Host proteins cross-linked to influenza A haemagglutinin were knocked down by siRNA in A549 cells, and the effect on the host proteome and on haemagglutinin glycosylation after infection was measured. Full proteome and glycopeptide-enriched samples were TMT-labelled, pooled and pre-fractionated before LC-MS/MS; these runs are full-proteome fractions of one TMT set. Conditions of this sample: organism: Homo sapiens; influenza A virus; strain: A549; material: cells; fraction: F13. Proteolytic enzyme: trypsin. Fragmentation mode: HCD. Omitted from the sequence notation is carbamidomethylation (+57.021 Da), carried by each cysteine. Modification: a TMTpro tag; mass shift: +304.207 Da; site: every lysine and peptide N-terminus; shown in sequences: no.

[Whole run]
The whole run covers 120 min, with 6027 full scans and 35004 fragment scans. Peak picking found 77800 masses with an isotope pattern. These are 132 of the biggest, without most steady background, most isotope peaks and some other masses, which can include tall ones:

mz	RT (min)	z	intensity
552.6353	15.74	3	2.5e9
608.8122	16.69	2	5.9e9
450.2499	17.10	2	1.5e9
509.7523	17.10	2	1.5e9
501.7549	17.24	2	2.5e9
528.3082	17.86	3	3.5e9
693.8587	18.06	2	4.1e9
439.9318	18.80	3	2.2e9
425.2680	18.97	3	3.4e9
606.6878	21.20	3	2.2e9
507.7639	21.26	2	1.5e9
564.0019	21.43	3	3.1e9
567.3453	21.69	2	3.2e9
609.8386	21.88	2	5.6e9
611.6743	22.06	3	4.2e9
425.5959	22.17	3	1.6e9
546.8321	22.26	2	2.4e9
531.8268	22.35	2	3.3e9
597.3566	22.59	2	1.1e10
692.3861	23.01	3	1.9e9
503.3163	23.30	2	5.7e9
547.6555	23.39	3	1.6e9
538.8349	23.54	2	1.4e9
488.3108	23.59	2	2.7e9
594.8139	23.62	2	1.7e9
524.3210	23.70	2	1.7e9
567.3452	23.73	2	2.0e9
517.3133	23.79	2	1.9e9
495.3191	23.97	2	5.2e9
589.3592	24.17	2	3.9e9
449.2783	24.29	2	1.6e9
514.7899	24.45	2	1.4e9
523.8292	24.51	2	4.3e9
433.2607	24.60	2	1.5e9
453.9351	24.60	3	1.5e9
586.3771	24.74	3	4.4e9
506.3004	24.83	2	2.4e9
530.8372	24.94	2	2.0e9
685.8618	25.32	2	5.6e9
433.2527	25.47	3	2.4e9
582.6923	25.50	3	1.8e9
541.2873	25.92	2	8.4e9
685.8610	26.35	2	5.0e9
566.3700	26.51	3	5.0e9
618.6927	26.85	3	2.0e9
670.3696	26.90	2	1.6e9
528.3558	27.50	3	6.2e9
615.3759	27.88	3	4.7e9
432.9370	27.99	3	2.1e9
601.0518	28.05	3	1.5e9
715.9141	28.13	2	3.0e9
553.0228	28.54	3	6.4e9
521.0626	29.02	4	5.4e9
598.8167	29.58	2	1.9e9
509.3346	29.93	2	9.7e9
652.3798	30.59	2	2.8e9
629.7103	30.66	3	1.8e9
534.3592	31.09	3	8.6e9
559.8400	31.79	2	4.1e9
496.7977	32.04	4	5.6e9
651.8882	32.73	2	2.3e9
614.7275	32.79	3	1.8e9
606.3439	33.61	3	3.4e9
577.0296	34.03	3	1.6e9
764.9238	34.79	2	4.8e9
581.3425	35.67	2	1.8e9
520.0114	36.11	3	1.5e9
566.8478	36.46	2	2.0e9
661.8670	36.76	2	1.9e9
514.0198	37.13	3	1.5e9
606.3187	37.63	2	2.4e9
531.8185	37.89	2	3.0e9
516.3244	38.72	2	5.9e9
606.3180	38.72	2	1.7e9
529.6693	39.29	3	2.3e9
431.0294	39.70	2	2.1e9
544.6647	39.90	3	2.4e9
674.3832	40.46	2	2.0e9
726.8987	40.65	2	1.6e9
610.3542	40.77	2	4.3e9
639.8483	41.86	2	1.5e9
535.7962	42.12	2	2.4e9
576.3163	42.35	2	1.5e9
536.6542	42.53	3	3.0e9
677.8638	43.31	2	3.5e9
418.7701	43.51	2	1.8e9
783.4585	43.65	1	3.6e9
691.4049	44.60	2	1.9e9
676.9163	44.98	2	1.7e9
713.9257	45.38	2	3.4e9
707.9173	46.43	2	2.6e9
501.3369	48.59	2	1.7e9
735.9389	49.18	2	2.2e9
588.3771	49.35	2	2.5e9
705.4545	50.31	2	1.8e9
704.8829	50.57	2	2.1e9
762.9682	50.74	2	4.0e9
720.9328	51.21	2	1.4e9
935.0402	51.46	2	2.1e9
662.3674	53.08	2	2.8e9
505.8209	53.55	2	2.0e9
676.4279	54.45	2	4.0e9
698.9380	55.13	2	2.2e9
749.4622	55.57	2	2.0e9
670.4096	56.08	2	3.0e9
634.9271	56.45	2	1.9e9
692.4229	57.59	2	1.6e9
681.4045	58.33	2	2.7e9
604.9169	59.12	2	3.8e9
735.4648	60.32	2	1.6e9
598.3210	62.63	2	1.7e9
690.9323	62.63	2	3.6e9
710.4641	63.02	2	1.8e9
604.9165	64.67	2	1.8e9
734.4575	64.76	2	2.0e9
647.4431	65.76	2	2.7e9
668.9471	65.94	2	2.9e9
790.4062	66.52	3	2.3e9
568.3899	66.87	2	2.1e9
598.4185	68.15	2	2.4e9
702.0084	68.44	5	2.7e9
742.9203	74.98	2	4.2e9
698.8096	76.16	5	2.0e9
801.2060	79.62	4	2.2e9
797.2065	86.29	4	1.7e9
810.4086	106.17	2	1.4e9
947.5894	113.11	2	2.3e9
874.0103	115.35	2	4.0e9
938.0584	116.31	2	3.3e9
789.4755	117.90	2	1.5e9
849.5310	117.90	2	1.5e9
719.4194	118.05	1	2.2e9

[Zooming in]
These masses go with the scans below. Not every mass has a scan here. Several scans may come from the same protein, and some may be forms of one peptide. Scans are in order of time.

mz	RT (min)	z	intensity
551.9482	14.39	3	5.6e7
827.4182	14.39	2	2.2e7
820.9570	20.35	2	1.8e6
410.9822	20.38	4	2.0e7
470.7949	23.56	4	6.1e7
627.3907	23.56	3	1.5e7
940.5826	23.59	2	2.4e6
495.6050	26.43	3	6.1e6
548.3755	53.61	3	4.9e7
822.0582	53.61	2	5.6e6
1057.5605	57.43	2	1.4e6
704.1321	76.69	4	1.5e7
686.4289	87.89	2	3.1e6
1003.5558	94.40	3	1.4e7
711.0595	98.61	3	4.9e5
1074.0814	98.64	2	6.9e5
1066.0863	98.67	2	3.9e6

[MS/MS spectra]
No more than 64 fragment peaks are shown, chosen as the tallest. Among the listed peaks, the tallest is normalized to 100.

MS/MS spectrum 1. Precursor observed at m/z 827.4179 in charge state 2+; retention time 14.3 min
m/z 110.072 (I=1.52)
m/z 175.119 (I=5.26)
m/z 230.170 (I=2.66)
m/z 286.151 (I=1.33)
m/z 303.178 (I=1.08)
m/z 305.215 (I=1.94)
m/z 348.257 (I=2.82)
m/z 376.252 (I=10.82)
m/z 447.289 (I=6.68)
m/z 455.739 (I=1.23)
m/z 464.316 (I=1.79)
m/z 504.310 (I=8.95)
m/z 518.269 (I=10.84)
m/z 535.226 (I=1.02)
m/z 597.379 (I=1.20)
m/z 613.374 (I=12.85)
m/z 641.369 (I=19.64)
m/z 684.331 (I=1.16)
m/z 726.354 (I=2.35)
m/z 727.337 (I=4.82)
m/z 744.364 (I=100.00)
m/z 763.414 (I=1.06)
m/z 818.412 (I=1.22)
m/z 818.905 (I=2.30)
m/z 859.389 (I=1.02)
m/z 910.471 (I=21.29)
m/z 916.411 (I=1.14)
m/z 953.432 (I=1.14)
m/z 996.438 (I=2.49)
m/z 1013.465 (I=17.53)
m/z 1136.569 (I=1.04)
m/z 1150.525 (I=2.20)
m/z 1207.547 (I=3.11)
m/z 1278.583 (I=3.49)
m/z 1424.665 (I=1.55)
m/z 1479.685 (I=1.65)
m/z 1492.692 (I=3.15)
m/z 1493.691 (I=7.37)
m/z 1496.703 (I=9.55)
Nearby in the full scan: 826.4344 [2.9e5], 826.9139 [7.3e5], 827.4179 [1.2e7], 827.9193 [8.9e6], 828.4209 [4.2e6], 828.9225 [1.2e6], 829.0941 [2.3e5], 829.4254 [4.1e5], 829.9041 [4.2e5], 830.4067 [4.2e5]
Annotated peaks:
mz,ion
744.36,y6+
910.47,b7+
641.37,b4+
1013.47,y9+
613.37,a4+
518.27,y4+
376.25,b1+
504.31,b3+
447.29,b2+
175.12,y1+
727.34,y6-NH3+
1278.58,y12+
1207.55,y11+
348.26,a1+
996.44,y9-NH3+
726.35,y6-H2O+
818.91,prec-NH3++
1150.53,y10+
305.22,intact tag
110.07,Imm-H
286.15,y2-NH3+
455.74,b7++
818.41,prec-H2O++
916.41,y8+
303.18,y2+
1136.57,b9+
859.39,y7+
Rank 1: AAGHPGDPESQQR
Probability correct: 99%

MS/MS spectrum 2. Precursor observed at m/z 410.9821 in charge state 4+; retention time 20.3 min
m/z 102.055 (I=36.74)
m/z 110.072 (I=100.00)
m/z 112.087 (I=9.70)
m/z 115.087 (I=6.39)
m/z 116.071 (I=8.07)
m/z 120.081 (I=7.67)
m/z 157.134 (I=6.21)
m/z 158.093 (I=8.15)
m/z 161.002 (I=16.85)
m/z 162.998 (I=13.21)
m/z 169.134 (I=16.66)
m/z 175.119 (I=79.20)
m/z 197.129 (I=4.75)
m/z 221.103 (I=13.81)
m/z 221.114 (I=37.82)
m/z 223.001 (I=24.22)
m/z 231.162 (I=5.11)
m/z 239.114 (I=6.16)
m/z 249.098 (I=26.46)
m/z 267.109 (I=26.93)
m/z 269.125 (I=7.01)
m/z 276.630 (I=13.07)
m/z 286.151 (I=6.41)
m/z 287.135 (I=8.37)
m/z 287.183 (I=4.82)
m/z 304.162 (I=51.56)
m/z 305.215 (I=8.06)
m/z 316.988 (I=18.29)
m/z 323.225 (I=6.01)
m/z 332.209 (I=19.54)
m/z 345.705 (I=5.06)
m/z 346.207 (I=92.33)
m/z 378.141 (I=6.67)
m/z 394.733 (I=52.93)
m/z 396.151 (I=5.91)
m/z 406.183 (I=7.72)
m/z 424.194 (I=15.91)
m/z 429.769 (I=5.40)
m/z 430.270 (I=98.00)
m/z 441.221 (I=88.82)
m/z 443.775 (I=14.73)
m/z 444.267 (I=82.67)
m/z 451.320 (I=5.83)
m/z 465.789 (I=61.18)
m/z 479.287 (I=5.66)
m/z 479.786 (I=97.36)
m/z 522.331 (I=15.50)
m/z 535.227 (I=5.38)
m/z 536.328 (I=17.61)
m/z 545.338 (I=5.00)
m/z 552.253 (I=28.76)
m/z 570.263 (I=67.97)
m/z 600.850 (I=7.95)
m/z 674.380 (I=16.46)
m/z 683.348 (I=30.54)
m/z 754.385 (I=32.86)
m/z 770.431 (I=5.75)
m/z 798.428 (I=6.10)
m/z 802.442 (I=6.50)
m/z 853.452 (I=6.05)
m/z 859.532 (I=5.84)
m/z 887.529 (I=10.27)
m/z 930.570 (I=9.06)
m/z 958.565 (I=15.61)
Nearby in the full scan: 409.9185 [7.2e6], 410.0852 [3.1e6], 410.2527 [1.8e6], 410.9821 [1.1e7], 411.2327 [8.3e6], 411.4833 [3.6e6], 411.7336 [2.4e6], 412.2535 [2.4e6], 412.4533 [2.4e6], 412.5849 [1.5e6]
Annotated peaks:
mz,ion
110.07,Imm-H
479.79,b6++
346.21,b3++
441.22,y3+
444.27,b5++
175.12,y1+
570.26,y4+
394.73,b4++
304.16,y2+
221.11,y3++
102.06,Imm-E
754.39,y6+
683.35,y5+
552.25,y4-H2O+
267.11,internal EH
249.10,internal EH-H2O
536.33,b7++
169.13,internal PV-CO
674.38,b3-NH3+
424.19,y3-NH3+
958.57,b6+
276.63,y4-H2O++
887.53,b5+
112.09,Imm-R-NH3
930.57,a6+
287.14,y2-NH3+
158.09,y1-NH3+
305.22,intact tag
600.85,b8++
378.14,internal EHE-H2O
286.15,y2-H2O+
239.11,internal EH-CO
853.45,y7+
396.15,internal EHE
859.53,a5+
231.16,b1++
545.34,b2-NH3+
197.13,internal PV
Rank 1: RTEPVALEHER
Probability correct: 99%

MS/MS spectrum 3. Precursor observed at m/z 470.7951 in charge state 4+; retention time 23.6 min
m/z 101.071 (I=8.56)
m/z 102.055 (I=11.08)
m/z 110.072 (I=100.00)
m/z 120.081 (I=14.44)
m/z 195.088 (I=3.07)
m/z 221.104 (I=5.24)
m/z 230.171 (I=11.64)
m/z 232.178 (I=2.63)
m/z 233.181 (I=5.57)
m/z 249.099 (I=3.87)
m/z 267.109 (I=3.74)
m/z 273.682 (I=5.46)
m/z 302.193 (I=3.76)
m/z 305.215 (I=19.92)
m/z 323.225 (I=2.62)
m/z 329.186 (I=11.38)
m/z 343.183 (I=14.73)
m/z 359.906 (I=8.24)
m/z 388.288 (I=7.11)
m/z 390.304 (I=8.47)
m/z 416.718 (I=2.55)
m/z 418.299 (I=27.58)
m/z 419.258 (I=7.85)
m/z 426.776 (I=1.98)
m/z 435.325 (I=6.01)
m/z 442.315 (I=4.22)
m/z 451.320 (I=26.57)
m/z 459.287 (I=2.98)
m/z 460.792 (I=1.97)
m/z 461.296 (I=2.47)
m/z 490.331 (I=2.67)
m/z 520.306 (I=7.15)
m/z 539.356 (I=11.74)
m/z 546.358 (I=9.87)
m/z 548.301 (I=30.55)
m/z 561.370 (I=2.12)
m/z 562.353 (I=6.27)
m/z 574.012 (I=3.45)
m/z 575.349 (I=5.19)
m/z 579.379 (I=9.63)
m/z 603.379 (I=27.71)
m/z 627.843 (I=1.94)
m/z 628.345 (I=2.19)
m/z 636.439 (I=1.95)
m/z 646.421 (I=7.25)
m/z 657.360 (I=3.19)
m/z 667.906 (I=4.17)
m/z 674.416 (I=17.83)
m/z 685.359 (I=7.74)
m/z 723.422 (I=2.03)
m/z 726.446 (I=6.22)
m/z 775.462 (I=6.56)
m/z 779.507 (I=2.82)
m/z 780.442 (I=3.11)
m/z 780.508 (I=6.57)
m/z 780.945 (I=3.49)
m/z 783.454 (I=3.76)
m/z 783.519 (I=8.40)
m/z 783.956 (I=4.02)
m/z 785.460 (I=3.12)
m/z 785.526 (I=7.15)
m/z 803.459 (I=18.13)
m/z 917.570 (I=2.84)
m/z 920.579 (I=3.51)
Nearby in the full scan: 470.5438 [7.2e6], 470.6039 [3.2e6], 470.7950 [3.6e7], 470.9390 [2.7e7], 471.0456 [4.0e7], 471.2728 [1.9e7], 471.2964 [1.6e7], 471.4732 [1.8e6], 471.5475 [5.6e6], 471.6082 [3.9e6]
Annotated peaks:
mz,ion
110.07,Imm-H
603.38,b3+
418.30,b1+
451.32,y1+
305.22,intact tag
803.46,b5+
674.42,b4+
539.36,y4++
102.06,Imm-E
546.36,b2+
101.07,Imm-Q
390.30,a1+
359.91,y4+++
646.42,a4+
775.46,a5+
442.32,y2++
667.91,y7++
249.10,internal EH-H2O
267.11,internal EH
195.09,internal HG
490.33,internal GK
723.42,y8-NH3++
Rank 1: LQGAEHGKK
Probability correct: 99%

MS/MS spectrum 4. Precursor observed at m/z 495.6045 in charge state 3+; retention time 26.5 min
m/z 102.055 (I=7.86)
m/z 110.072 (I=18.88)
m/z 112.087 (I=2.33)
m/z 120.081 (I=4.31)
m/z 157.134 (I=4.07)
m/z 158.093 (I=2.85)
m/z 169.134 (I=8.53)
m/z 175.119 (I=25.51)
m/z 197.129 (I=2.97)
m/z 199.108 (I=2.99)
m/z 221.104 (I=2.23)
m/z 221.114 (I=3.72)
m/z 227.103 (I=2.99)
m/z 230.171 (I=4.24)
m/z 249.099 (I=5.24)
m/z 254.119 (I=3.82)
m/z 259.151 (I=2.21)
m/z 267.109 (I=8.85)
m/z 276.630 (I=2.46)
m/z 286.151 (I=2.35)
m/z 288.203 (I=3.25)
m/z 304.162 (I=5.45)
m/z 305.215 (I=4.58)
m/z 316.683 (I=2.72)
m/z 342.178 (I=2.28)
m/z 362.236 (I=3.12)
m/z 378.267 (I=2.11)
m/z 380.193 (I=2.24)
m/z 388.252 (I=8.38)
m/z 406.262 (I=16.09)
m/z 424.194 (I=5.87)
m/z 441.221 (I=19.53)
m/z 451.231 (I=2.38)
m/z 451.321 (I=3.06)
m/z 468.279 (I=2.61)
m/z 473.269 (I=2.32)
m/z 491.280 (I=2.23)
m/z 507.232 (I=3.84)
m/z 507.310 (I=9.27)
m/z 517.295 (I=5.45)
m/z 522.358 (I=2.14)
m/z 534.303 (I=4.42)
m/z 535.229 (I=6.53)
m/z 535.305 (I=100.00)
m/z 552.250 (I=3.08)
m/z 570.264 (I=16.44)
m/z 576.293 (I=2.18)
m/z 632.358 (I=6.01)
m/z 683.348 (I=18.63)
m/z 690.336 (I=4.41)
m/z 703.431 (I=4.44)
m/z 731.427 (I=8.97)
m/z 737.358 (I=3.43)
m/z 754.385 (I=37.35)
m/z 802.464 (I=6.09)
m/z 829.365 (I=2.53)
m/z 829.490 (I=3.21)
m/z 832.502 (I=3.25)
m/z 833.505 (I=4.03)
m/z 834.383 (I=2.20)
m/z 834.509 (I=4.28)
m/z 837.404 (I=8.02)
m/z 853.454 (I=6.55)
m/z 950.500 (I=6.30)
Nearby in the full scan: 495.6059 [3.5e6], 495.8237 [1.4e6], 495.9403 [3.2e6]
Against scan 2, the neutral mass is about 156.11 Da lighter. Shared peaks include scan 2's y1+, y2+, y3+, y3++, y4+, y5+, y6+ and y7+. Moved by the same mass: that scan's b5+ to 731.43 (b4+ here), b6+ to 802.46 (b5+ here).
Annotated peaks:
mz,ion
535.31,b2+
754.39,y6+
175.12,y1+
441.22,y3+
110.07,Imm-H
683.35,y5+
570.26,y4+
406.26,b1+
507.31,a2+
731.43,b4+
267.11,internal EH
169.13,internal PV-CO
102.06,Imm-E
853.45,y7+
950.50,y8+
802.46,b5+
632.36,b3+
424.19,y3-NH3+
304.16,y2+
517.30,b2-H2O+
249.10,internal EH-H2O
305.22,intact tag
703.43,a4+
221.11,y3++
737.36,y6-NH3+
552.25,y4-H2O+
227.10,internal EP
199.11,internal EP-CO
197.13,internal PV
158.09,y1-NH3+
276.63,y4-H2O++
451.23,internal ALEH
286.15,y2-H2O+
112.09,Imm-R-NH3
342.18,y5++
380.19,internal LEH
378.27,a1+
Rank 1: TEPVALEHER
Probability correct: 99%

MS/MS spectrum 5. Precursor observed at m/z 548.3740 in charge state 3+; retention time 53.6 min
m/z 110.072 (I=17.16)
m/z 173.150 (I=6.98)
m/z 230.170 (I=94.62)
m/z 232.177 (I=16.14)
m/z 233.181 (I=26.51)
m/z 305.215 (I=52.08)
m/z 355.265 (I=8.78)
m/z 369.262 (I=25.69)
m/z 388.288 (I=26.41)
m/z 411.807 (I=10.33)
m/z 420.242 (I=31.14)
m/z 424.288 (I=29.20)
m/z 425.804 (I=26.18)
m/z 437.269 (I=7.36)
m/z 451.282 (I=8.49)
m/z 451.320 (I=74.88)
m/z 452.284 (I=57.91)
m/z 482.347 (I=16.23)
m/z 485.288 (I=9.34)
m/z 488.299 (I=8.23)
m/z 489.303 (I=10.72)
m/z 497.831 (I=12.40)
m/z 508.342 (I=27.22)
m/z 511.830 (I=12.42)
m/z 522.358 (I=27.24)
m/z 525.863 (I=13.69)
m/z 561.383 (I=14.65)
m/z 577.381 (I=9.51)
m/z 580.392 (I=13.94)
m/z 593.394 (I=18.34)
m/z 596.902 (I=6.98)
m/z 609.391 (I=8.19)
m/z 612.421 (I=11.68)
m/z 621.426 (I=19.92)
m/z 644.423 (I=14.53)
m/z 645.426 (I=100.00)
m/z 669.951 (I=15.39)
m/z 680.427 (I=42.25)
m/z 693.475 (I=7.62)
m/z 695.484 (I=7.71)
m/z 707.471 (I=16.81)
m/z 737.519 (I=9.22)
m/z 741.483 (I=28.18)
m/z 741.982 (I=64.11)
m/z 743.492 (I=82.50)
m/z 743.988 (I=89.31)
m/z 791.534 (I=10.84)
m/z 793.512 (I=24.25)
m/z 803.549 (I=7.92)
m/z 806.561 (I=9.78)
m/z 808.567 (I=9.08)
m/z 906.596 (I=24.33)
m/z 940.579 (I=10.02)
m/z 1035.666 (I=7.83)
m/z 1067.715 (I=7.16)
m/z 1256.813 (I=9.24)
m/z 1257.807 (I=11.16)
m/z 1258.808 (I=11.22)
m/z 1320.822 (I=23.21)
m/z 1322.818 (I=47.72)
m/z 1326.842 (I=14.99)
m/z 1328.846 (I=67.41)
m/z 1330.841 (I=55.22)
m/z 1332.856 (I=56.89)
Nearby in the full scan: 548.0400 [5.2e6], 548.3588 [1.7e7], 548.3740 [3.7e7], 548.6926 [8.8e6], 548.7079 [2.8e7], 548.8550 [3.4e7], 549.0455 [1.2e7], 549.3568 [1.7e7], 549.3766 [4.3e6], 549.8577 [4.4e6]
Annotated peaks:
mz,ion
451.32,y1+
305.22,intact tag
680.43,y4+
522.36,y2+
425.80,b2++
369.26,b1++
906.60,y6+
793.51,y5+
593.39,y3+
482.35,b3++
561.38,b5++
525.86,b4++
737.52,b1+
596.90,b6++
Rank 1: KLLSAAK
Probability correct: 99%

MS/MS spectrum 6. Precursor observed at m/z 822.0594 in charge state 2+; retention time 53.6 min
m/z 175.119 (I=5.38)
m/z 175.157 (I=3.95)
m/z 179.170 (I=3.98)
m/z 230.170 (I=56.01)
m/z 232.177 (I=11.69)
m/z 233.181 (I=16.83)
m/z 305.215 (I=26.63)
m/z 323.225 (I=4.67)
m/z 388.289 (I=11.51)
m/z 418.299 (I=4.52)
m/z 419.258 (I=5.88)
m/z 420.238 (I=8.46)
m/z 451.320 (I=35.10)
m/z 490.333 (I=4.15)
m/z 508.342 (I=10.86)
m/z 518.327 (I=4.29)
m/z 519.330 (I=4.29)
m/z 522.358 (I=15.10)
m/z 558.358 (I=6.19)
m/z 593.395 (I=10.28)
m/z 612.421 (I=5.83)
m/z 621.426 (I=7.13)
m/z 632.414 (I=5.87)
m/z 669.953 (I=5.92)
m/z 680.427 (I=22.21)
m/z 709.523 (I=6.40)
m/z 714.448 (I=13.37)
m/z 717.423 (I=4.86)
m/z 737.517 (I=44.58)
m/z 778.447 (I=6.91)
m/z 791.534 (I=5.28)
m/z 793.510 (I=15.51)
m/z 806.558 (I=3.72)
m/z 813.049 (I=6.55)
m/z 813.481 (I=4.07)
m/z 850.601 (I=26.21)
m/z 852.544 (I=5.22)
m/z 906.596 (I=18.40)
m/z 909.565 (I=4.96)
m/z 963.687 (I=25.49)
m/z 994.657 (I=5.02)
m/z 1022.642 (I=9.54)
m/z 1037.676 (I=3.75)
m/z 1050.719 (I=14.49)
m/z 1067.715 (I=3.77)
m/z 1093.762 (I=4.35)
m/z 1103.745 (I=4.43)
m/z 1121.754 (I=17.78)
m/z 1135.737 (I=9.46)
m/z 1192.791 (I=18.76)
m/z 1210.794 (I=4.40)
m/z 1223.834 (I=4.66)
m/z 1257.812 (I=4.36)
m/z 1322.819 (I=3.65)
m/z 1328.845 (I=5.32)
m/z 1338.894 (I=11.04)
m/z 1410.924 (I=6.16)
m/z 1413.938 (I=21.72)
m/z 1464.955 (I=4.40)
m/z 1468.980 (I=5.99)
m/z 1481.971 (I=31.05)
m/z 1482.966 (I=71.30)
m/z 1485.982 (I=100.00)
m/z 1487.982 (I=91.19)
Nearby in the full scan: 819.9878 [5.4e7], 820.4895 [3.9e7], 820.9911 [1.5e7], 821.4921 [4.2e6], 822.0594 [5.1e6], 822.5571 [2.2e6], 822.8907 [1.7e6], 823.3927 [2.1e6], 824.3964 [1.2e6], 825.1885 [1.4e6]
The same neutral mass as scan 5, in a different charge state and at about the same time. The peaks in common include that scan's b1+, y1+, y2+, y3+, y4+, y5+ and y6+.
Annotated peaks:
mz,ion
737.52,b1+
451.32,y1+
305.22,intact tag
850.60,b2+
963.69,b3+
680.43,y4+
1192.79,b6+
906.60,y6+
1121.75,b5+
793.51,y5+
522.36,y2+
1050.72,b4+
593.40,y3+
813.05,prec-H2O++
709.52,a1+
1103.75,b5-H2O+
1093.76,a5+
Rank 1: KLLSAAK
Probability correct: 99%

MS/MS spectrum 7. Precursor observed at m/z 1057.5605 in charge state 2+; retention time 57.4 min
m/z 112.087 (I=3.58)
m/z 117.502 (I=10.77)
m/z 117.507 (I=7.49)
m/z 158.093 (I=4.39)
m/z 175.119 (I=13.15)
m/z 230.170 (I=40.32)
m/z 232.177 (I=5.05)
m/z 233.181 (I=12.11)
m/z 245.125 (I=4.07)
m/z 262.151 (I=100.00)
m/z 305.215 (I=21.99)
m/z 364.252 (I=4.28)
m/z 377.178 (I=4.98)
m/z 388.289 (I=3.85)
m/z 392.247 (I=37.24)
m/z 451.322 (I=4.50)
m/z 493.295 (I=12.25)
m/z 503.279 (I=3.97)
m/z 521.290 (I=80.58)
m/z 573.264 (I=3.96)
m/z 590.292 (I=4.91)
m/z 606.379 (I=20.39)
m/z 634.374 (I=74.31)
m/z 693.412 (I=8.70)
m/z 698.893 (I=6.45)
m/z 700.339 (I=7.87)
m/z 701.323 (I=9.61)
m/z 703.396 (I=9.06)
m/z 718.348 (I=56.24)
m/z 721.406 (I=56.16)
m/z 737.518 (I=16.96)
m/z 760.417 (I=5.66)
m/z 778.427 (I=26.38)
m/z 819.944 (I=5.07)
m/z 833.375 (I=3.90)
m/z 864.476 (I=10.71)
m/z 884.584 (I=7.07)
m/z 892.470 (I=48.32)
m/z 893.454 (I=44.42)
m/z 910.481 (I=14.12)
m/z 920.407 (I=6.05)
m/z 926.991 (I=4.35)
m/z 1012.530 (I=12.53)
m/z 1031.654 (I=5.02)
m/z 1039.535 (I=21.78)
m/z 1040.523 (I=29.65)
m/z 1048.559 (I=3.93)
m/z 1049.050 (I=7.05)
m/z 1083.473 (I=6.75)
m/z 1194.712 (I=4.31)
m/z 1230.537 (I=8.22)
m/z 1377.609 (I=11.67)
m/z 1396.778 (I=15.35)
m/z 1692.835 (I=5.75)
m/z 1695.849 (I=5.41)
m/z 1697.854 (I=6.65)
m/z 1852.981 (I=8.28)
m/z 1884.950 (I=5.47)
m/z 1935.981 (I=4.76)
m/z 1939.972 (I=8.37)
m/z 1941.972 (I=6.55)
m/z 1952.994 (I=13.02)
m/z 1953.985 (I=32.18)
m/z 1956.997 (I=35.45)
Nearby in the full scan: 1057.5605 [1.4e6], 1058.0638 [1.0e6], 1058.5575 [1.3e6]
Annotated peaks:
mz,ion
262.15,y2+
718.35,y6+
305.22,intact tag
737.52,b1+
1396.78,b6+
175.12,y1+
1377.61,y11+
701.32,y6-NH3+
1852.98,b10+
1230.54,y10+
700.34,y6-H2O+
884.58,b2+
1049.05,prec-NH3++
1083.47,y9+
698.89,b6++
920.41,y8+
819.94,b8++
1031.65,b3+
377.18,y3+
590.29,y5+
158.09,y1-NH3+
926.99,b10++
1194.71,b4+
245.13,y2-NH3+
573.26,y5-NH3+
1048.56,prec-H2O++
833.38,y7+
112.09,Imm-R-NH3
Rank 1: KFFYSDQNVDSR
Probability correct: 99%

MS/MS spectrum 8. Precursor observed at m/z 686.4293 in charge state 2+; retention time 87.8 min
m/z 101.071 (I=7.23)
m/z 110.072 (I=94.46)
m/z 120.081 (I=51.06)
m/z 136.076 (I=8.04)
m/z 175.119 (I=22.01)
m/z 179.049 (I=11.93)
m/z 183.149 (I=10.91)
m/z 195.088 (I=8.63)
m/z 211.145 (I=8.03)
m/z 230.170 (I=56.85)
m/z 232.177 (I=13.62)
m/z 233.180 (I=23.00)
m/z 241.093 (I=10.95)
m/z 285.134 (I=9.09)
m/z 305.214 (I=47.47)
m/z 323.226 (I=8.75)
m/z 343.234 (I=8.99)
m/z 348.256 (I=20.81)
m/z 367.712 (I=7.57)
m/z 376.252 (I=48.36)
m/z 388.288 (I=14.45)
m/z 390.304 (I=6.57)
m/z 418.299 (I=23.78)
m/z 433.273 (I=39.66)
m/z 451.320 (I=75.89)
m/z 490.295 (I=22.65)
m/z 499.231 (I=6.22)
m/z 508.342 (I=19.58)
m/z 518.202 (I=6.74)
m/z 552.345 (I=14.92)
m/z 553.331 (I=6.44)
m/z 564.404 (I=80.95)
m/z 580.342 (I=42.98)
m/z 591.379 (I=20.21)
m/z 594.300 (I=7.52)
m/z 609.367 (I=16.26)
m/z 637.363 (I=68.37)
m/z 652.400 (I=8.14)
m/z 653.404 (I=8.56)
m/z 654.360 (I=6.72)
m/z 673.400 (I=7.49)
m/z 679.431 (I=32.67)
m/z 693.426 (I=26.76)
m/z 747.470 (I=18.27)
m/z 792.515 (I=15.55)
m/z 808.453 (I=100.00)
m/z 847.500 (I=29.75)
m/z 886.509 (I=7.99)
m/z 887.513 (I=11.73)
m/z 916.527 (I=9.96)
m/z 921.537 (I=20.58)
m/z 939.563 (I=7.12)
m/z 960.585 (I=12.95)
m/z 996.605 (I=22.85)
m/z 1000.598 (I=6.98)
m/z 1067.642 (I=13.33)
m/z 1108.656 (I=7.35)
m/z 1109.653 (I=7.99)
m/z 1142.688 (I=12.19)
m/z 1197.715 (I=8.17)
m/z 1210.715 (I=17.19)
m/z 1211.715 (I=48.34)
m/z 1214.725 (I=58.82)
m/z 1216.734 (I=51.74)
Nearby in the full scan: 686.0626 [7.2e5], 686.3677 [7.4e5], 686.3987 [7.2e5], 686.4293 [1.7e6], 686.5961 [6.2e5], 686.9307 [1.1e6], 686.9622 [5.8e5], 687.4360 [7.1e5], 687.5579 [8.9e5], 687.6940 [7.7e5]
Annotated peaks:
mz,ion
808.45,b5+
564.40,y2+
451.32,y1+
120.08,Imm-F
376.25,b1+
305.21,intact tag
580.34,b3+
433.27,b2+
679.43,y3+
693.43,b4+
996.61,y6+
490.30,y6-NH3++
348.26,a1+
921.54,b6+
792.52,y4+
552.35,a3+
Rank 1: AGFLDLK
Probability correct: 99%

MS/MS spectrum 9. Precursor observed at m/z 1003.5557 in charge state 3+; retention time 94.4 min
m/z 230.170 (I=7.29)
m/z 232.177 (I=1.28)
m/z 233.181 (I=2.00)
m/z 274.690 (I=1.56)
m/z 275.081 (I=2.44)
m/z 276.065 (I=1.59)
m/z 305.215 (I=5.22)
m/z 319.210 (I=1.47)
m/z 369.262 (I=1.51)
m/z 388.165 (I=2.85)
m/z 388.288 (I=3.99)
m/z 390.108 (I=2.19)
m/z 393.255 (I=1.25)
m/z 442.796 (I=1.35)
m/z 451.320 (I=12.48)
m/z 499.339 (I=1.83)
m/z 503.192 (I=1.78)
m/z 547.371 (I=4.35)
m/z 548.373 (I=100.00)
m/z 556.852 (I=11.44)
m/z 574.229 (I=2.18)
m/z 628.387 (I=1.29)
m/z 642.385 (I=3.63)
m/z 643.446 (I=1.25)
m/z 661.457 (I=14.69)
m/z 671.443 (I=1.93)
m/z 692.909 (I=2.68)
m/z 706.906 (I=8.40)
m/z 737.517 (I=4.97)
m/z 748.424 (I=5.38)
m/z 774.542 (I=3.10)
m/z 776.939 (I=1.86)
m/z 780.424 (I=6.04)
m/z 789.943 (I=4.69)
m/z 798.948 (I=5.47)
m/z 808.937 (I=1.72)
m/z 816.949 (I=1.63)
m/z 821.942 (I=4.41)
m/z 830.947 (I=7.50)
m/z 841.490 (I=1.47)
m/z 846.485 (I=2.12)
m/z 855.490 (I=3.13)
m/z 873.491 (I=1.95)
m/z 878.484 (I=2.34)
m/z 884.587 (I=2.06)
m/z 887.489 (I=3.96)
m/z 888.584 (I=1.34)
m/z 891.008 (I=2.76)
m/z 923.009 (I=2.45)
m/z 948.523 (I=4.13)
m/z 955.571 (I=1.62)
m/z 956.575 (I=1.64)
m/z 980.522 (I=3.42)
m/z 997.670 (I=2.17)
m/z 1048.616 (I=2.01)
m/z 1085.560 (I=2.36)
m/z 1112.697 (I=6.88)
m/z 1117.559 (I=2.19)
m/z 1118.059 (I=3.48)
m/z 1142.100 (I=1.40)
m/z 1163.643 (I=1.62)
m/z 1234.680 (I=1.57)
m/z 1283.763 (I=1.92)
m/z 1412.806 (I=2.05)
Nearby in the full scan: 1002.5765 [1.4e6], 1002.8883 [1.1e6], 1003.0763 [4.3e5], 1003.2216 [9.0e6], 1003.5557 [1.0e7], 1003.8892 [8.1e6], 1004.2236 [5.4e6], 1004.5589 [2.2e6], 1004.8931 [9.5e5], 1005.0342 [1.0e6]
Annotated peaks:
mz,ion
548.37,y2+
661.46,y3+
451.32,y1+
556.85,b4++
706.91,b7++
830.95,b9++
1112.70,b4+
780.42,b8++
305.22,intact tag
737.52,b1+
821.94,b9-H2O++
887.49,b10++
642.39,b6++
1118.06,b14++ isotope
980.52,b12++
774.54,y4+
388.17,internal CNL
923.01,b11++
275.08,internal CN
878.48,b10-H2O++
390.11,internal DCN
1117.56,b14++
997.67,b3+
884.59,b2+
1412.81,b7+
1048.62,y6+
1283.76,b6+
499.34,b3++
503.19,internal DCNL
1163.64,y7+
276.07,internal DC
1234.68,y8+
274.69,y2++
369.26,b1++
442.80,b2++
888.58,y5+
643.45,y3-H2O+
Rank 1: KFLDGNEM(ox)TLADCNLLPK isolated at M+1
Probability correct: 99%

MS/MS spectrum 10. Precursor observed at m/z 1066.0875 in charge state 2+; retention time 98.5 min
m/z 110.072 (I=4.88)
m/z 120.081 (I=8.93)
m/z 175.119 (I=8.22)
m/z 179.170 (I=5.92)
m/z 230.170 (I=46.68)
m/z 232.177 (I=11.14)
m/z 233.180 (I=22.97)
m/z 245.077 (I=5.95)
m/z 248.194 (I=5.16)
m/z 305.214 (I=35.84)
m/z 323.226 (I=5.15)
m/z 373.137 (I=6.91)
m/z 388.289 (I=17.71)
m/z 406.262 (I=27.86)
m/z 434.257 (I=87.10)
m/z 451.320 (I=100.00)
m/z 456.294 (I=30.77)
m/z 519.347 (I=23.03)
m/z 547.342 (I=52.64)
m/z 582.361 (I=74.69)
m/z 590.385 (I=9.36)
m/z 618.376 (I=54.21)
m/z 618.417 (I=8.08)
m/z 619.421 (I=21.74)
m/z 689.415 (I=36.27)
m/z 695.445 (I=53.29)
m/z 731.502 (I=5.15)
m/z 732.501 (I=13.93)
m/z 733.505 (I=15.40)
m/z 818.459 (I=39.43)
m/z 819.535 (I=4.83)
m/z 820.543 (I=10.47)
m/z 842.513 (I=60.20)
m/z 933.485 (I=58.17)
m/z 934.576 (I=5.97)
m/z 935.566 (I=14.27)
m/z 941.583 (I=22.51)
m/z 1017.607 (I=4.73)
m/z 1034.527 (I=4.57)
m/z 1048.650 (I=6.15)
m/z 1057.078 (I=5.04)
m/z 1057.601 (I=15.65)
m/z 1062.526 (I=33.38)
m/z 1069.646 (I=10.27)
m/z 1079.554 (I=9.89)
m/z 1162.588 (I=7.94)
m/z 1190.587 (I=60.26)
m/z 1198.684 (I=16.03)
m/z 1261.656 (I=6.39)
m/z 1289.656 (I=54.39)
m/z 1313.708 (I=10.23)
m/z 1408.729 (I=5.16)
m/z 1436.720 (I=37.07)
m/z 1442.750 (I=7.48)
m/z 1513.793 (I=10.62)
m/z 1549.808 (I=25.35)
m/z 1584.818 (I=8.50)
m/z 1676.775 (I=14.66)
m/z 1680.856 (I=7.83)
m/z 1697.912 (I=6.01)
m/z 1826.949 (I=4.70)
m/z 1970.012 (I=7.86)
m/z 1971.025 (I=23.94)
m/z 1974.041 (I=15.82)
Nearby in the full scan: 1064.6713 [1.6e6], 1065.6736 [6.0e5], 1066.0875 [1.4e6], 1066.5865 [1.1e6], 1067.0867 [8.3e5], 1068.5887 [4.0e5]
Annotated peaks:
mz,ion
451.32,y1+
434.26,b1+
582.36,y2+
1190.59,b8+
842.51,y4+
933.49,b6+
1289.66,b9+
618.38,b3+
695.45,y3+
547.34,b2+
818.46,b5+
1436.72,b10+
689.42,b4+
305.21,intact tag
1062.53,b7+
406.26,a1+
1549.81,b11+
519.35,a2+
941.58,y5+
1198.68,y7+
1513.79,y10+
1069.65,y6+
1313.71,y8+
590.39,a3+
120.08,Imm-F
1584.82,y11+
1162.59,a8+
1680.86,b12+
1442.75,y9+
373.14,internal DEQ
1261.66,a9+
1697.91,y12+
245.08,internal ED
1408.73,a10+
1057.08,prec-H2O++
1034.53,a7+
Rank 1: ELAAEDEQVFLMK
Probability correct: 99%

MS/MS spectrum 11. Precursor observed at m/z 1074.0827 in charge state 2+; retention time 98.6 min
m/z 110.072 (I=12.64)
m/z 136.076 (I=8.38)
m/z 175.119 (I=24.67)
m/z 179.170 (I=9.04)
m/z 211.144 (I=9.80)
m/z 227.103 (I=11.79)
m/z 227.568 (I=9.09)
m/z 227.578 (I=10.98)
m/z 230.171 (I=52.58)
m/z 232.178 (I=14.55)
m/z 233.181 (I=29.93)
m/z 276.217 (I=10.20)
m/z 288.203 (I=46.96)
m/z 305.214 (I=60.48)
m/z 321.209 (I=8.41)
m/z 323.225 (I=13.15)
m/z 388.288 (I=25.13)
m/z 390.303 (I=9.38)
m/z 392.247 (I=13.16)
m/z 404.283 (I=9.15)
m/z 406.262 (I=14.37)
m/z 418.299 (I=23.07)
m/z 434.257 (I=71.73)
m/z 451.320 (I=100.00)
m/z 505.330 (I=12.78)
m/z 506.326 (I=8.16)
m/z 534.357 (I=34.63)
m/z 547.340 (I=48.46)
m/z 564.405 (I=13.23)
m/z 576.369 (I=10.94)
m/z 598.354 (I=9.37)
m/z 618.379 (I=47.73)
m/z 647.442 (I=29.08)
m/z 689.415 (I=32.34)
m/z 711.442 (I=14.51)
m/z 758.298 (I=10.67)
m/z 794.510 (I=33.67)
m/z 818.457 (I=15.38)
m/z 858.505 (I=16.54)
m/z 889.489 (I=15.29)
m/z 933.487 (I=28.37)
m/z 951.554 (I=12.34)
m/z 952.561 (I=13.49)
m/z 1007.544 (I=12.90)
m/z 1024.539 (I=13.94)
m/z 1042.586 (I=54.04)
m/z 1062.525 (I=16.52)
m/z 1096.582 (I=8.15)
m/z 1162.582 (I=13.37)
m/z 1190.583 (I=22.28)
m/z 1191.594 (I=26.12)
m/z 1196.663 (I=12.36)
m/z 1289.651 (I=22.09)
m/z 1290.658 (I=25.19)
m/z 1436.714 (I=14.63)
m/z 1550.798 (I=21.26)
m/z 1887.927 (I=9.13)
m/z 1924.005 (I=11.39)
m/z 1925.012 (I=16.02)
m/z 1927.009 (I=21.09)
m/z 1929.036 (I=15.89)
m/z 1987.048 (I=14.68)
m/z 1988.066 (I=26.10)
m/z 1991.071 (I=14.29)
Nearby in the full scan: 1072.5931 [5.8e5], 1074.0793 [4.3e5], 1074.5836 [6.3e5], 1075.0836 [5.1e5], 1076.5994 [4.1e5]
Relative to scan 10, this peptide measures about 15.99 Da heavier. Recurring here: scan 10's b4+, b5+, b6+, b7+, b8+, b9+, b10+ and y1+. Shifted by that mass: that scan's y2+ to 598.35, y3+ to 711.44, y4+ to 858.51.
Annotated peaks:
mz,ion
451.32,y1+
434.26,b1+
305.21,intact tag
547.34,b2+
618.38,b3+
534.36,y2-CH4SO+
794.51,y4-CH4SO+
689.42,b4+
647.44,y3-CH4SO+
933.49,b6+
1191.59,b8+ isotope
1290.66,b9+ isotope
1190.58,b8+
1289.65,b9+
858.51,y4+
1062.53,b7+
818.46,b5+
1436.71,b10+
711.44,y3+
406.26,a1+
1196.66,y7-H2O+
598.35,y2+
Rank 1: ELAAEDEQVFLM(ox)K
Probability correct: 99%

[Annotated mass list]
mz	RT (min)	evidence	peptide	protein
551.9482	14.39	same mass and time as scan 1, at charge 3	AAGHPGDPESQQR	TLN1
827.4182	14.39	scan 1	AAGHPGDPESQQR	TLN1
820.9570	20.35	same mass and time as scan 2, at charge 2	RTEPVALEHER	ABHD12
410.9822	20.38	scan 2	RTEPVALEHER	ABHD12
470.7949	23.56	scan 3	LQGAEHGKK	DYNC1LI2
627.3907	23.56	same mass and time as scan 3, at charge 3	LQGAEHGKK	DYNC1LI2
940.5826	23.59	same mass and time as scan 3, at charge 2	LQGAEHGKK	DYNC1LI2
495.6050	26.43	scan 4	TEPVALEHER	ABHD12
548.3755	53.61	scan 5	KLLSAAK	TLN1
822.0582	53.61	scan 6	KLLSAAK	TLN1
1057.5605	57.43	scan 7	KFFYSDQNVDSR	TLN1 (or a close relative)
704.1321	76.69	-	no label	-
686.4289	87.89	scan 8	AGFLDLK	TLN1
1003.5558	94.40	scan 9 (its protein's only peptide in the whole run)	KFLDGNEM(ox)TLADCNLLPK isolated at M+1	CLIC4 (rests on one peptide)
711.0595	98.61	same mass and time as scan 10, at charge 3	ELAAEDEQVFLMK	DYNC1LI2
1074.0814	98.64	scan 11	ELAAEDEQVFLM(ox)K	DYNC1LI2
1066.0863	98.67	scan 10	ELAAEDEQVFLMK	DYNC1LI2

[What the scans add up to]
- Scans 1, 5, 6, 7 and 8: 4 peptides of Talin-1 (TLN1, Q9Y490). These scans cover residues 196-207, 257-263, 855-861 and 1172-1184 of its 2541 residues. 1 of the peptides could also come from a close relative.
- Scans 2 and 4: 2 peptides of Lysophosphatidylserine lipase ABHD12 (ABHD12, Q8N2K0). These scans cover residues 4-14 of its 398 residues.
- Scans 3, 10 and 11: 2 peptides of Cytoplasmic dynein 1 light intermediate chain 2 (DYNC1LI2, O43237). These scans cover residues 74-82 and 353-365 of its 492 residues.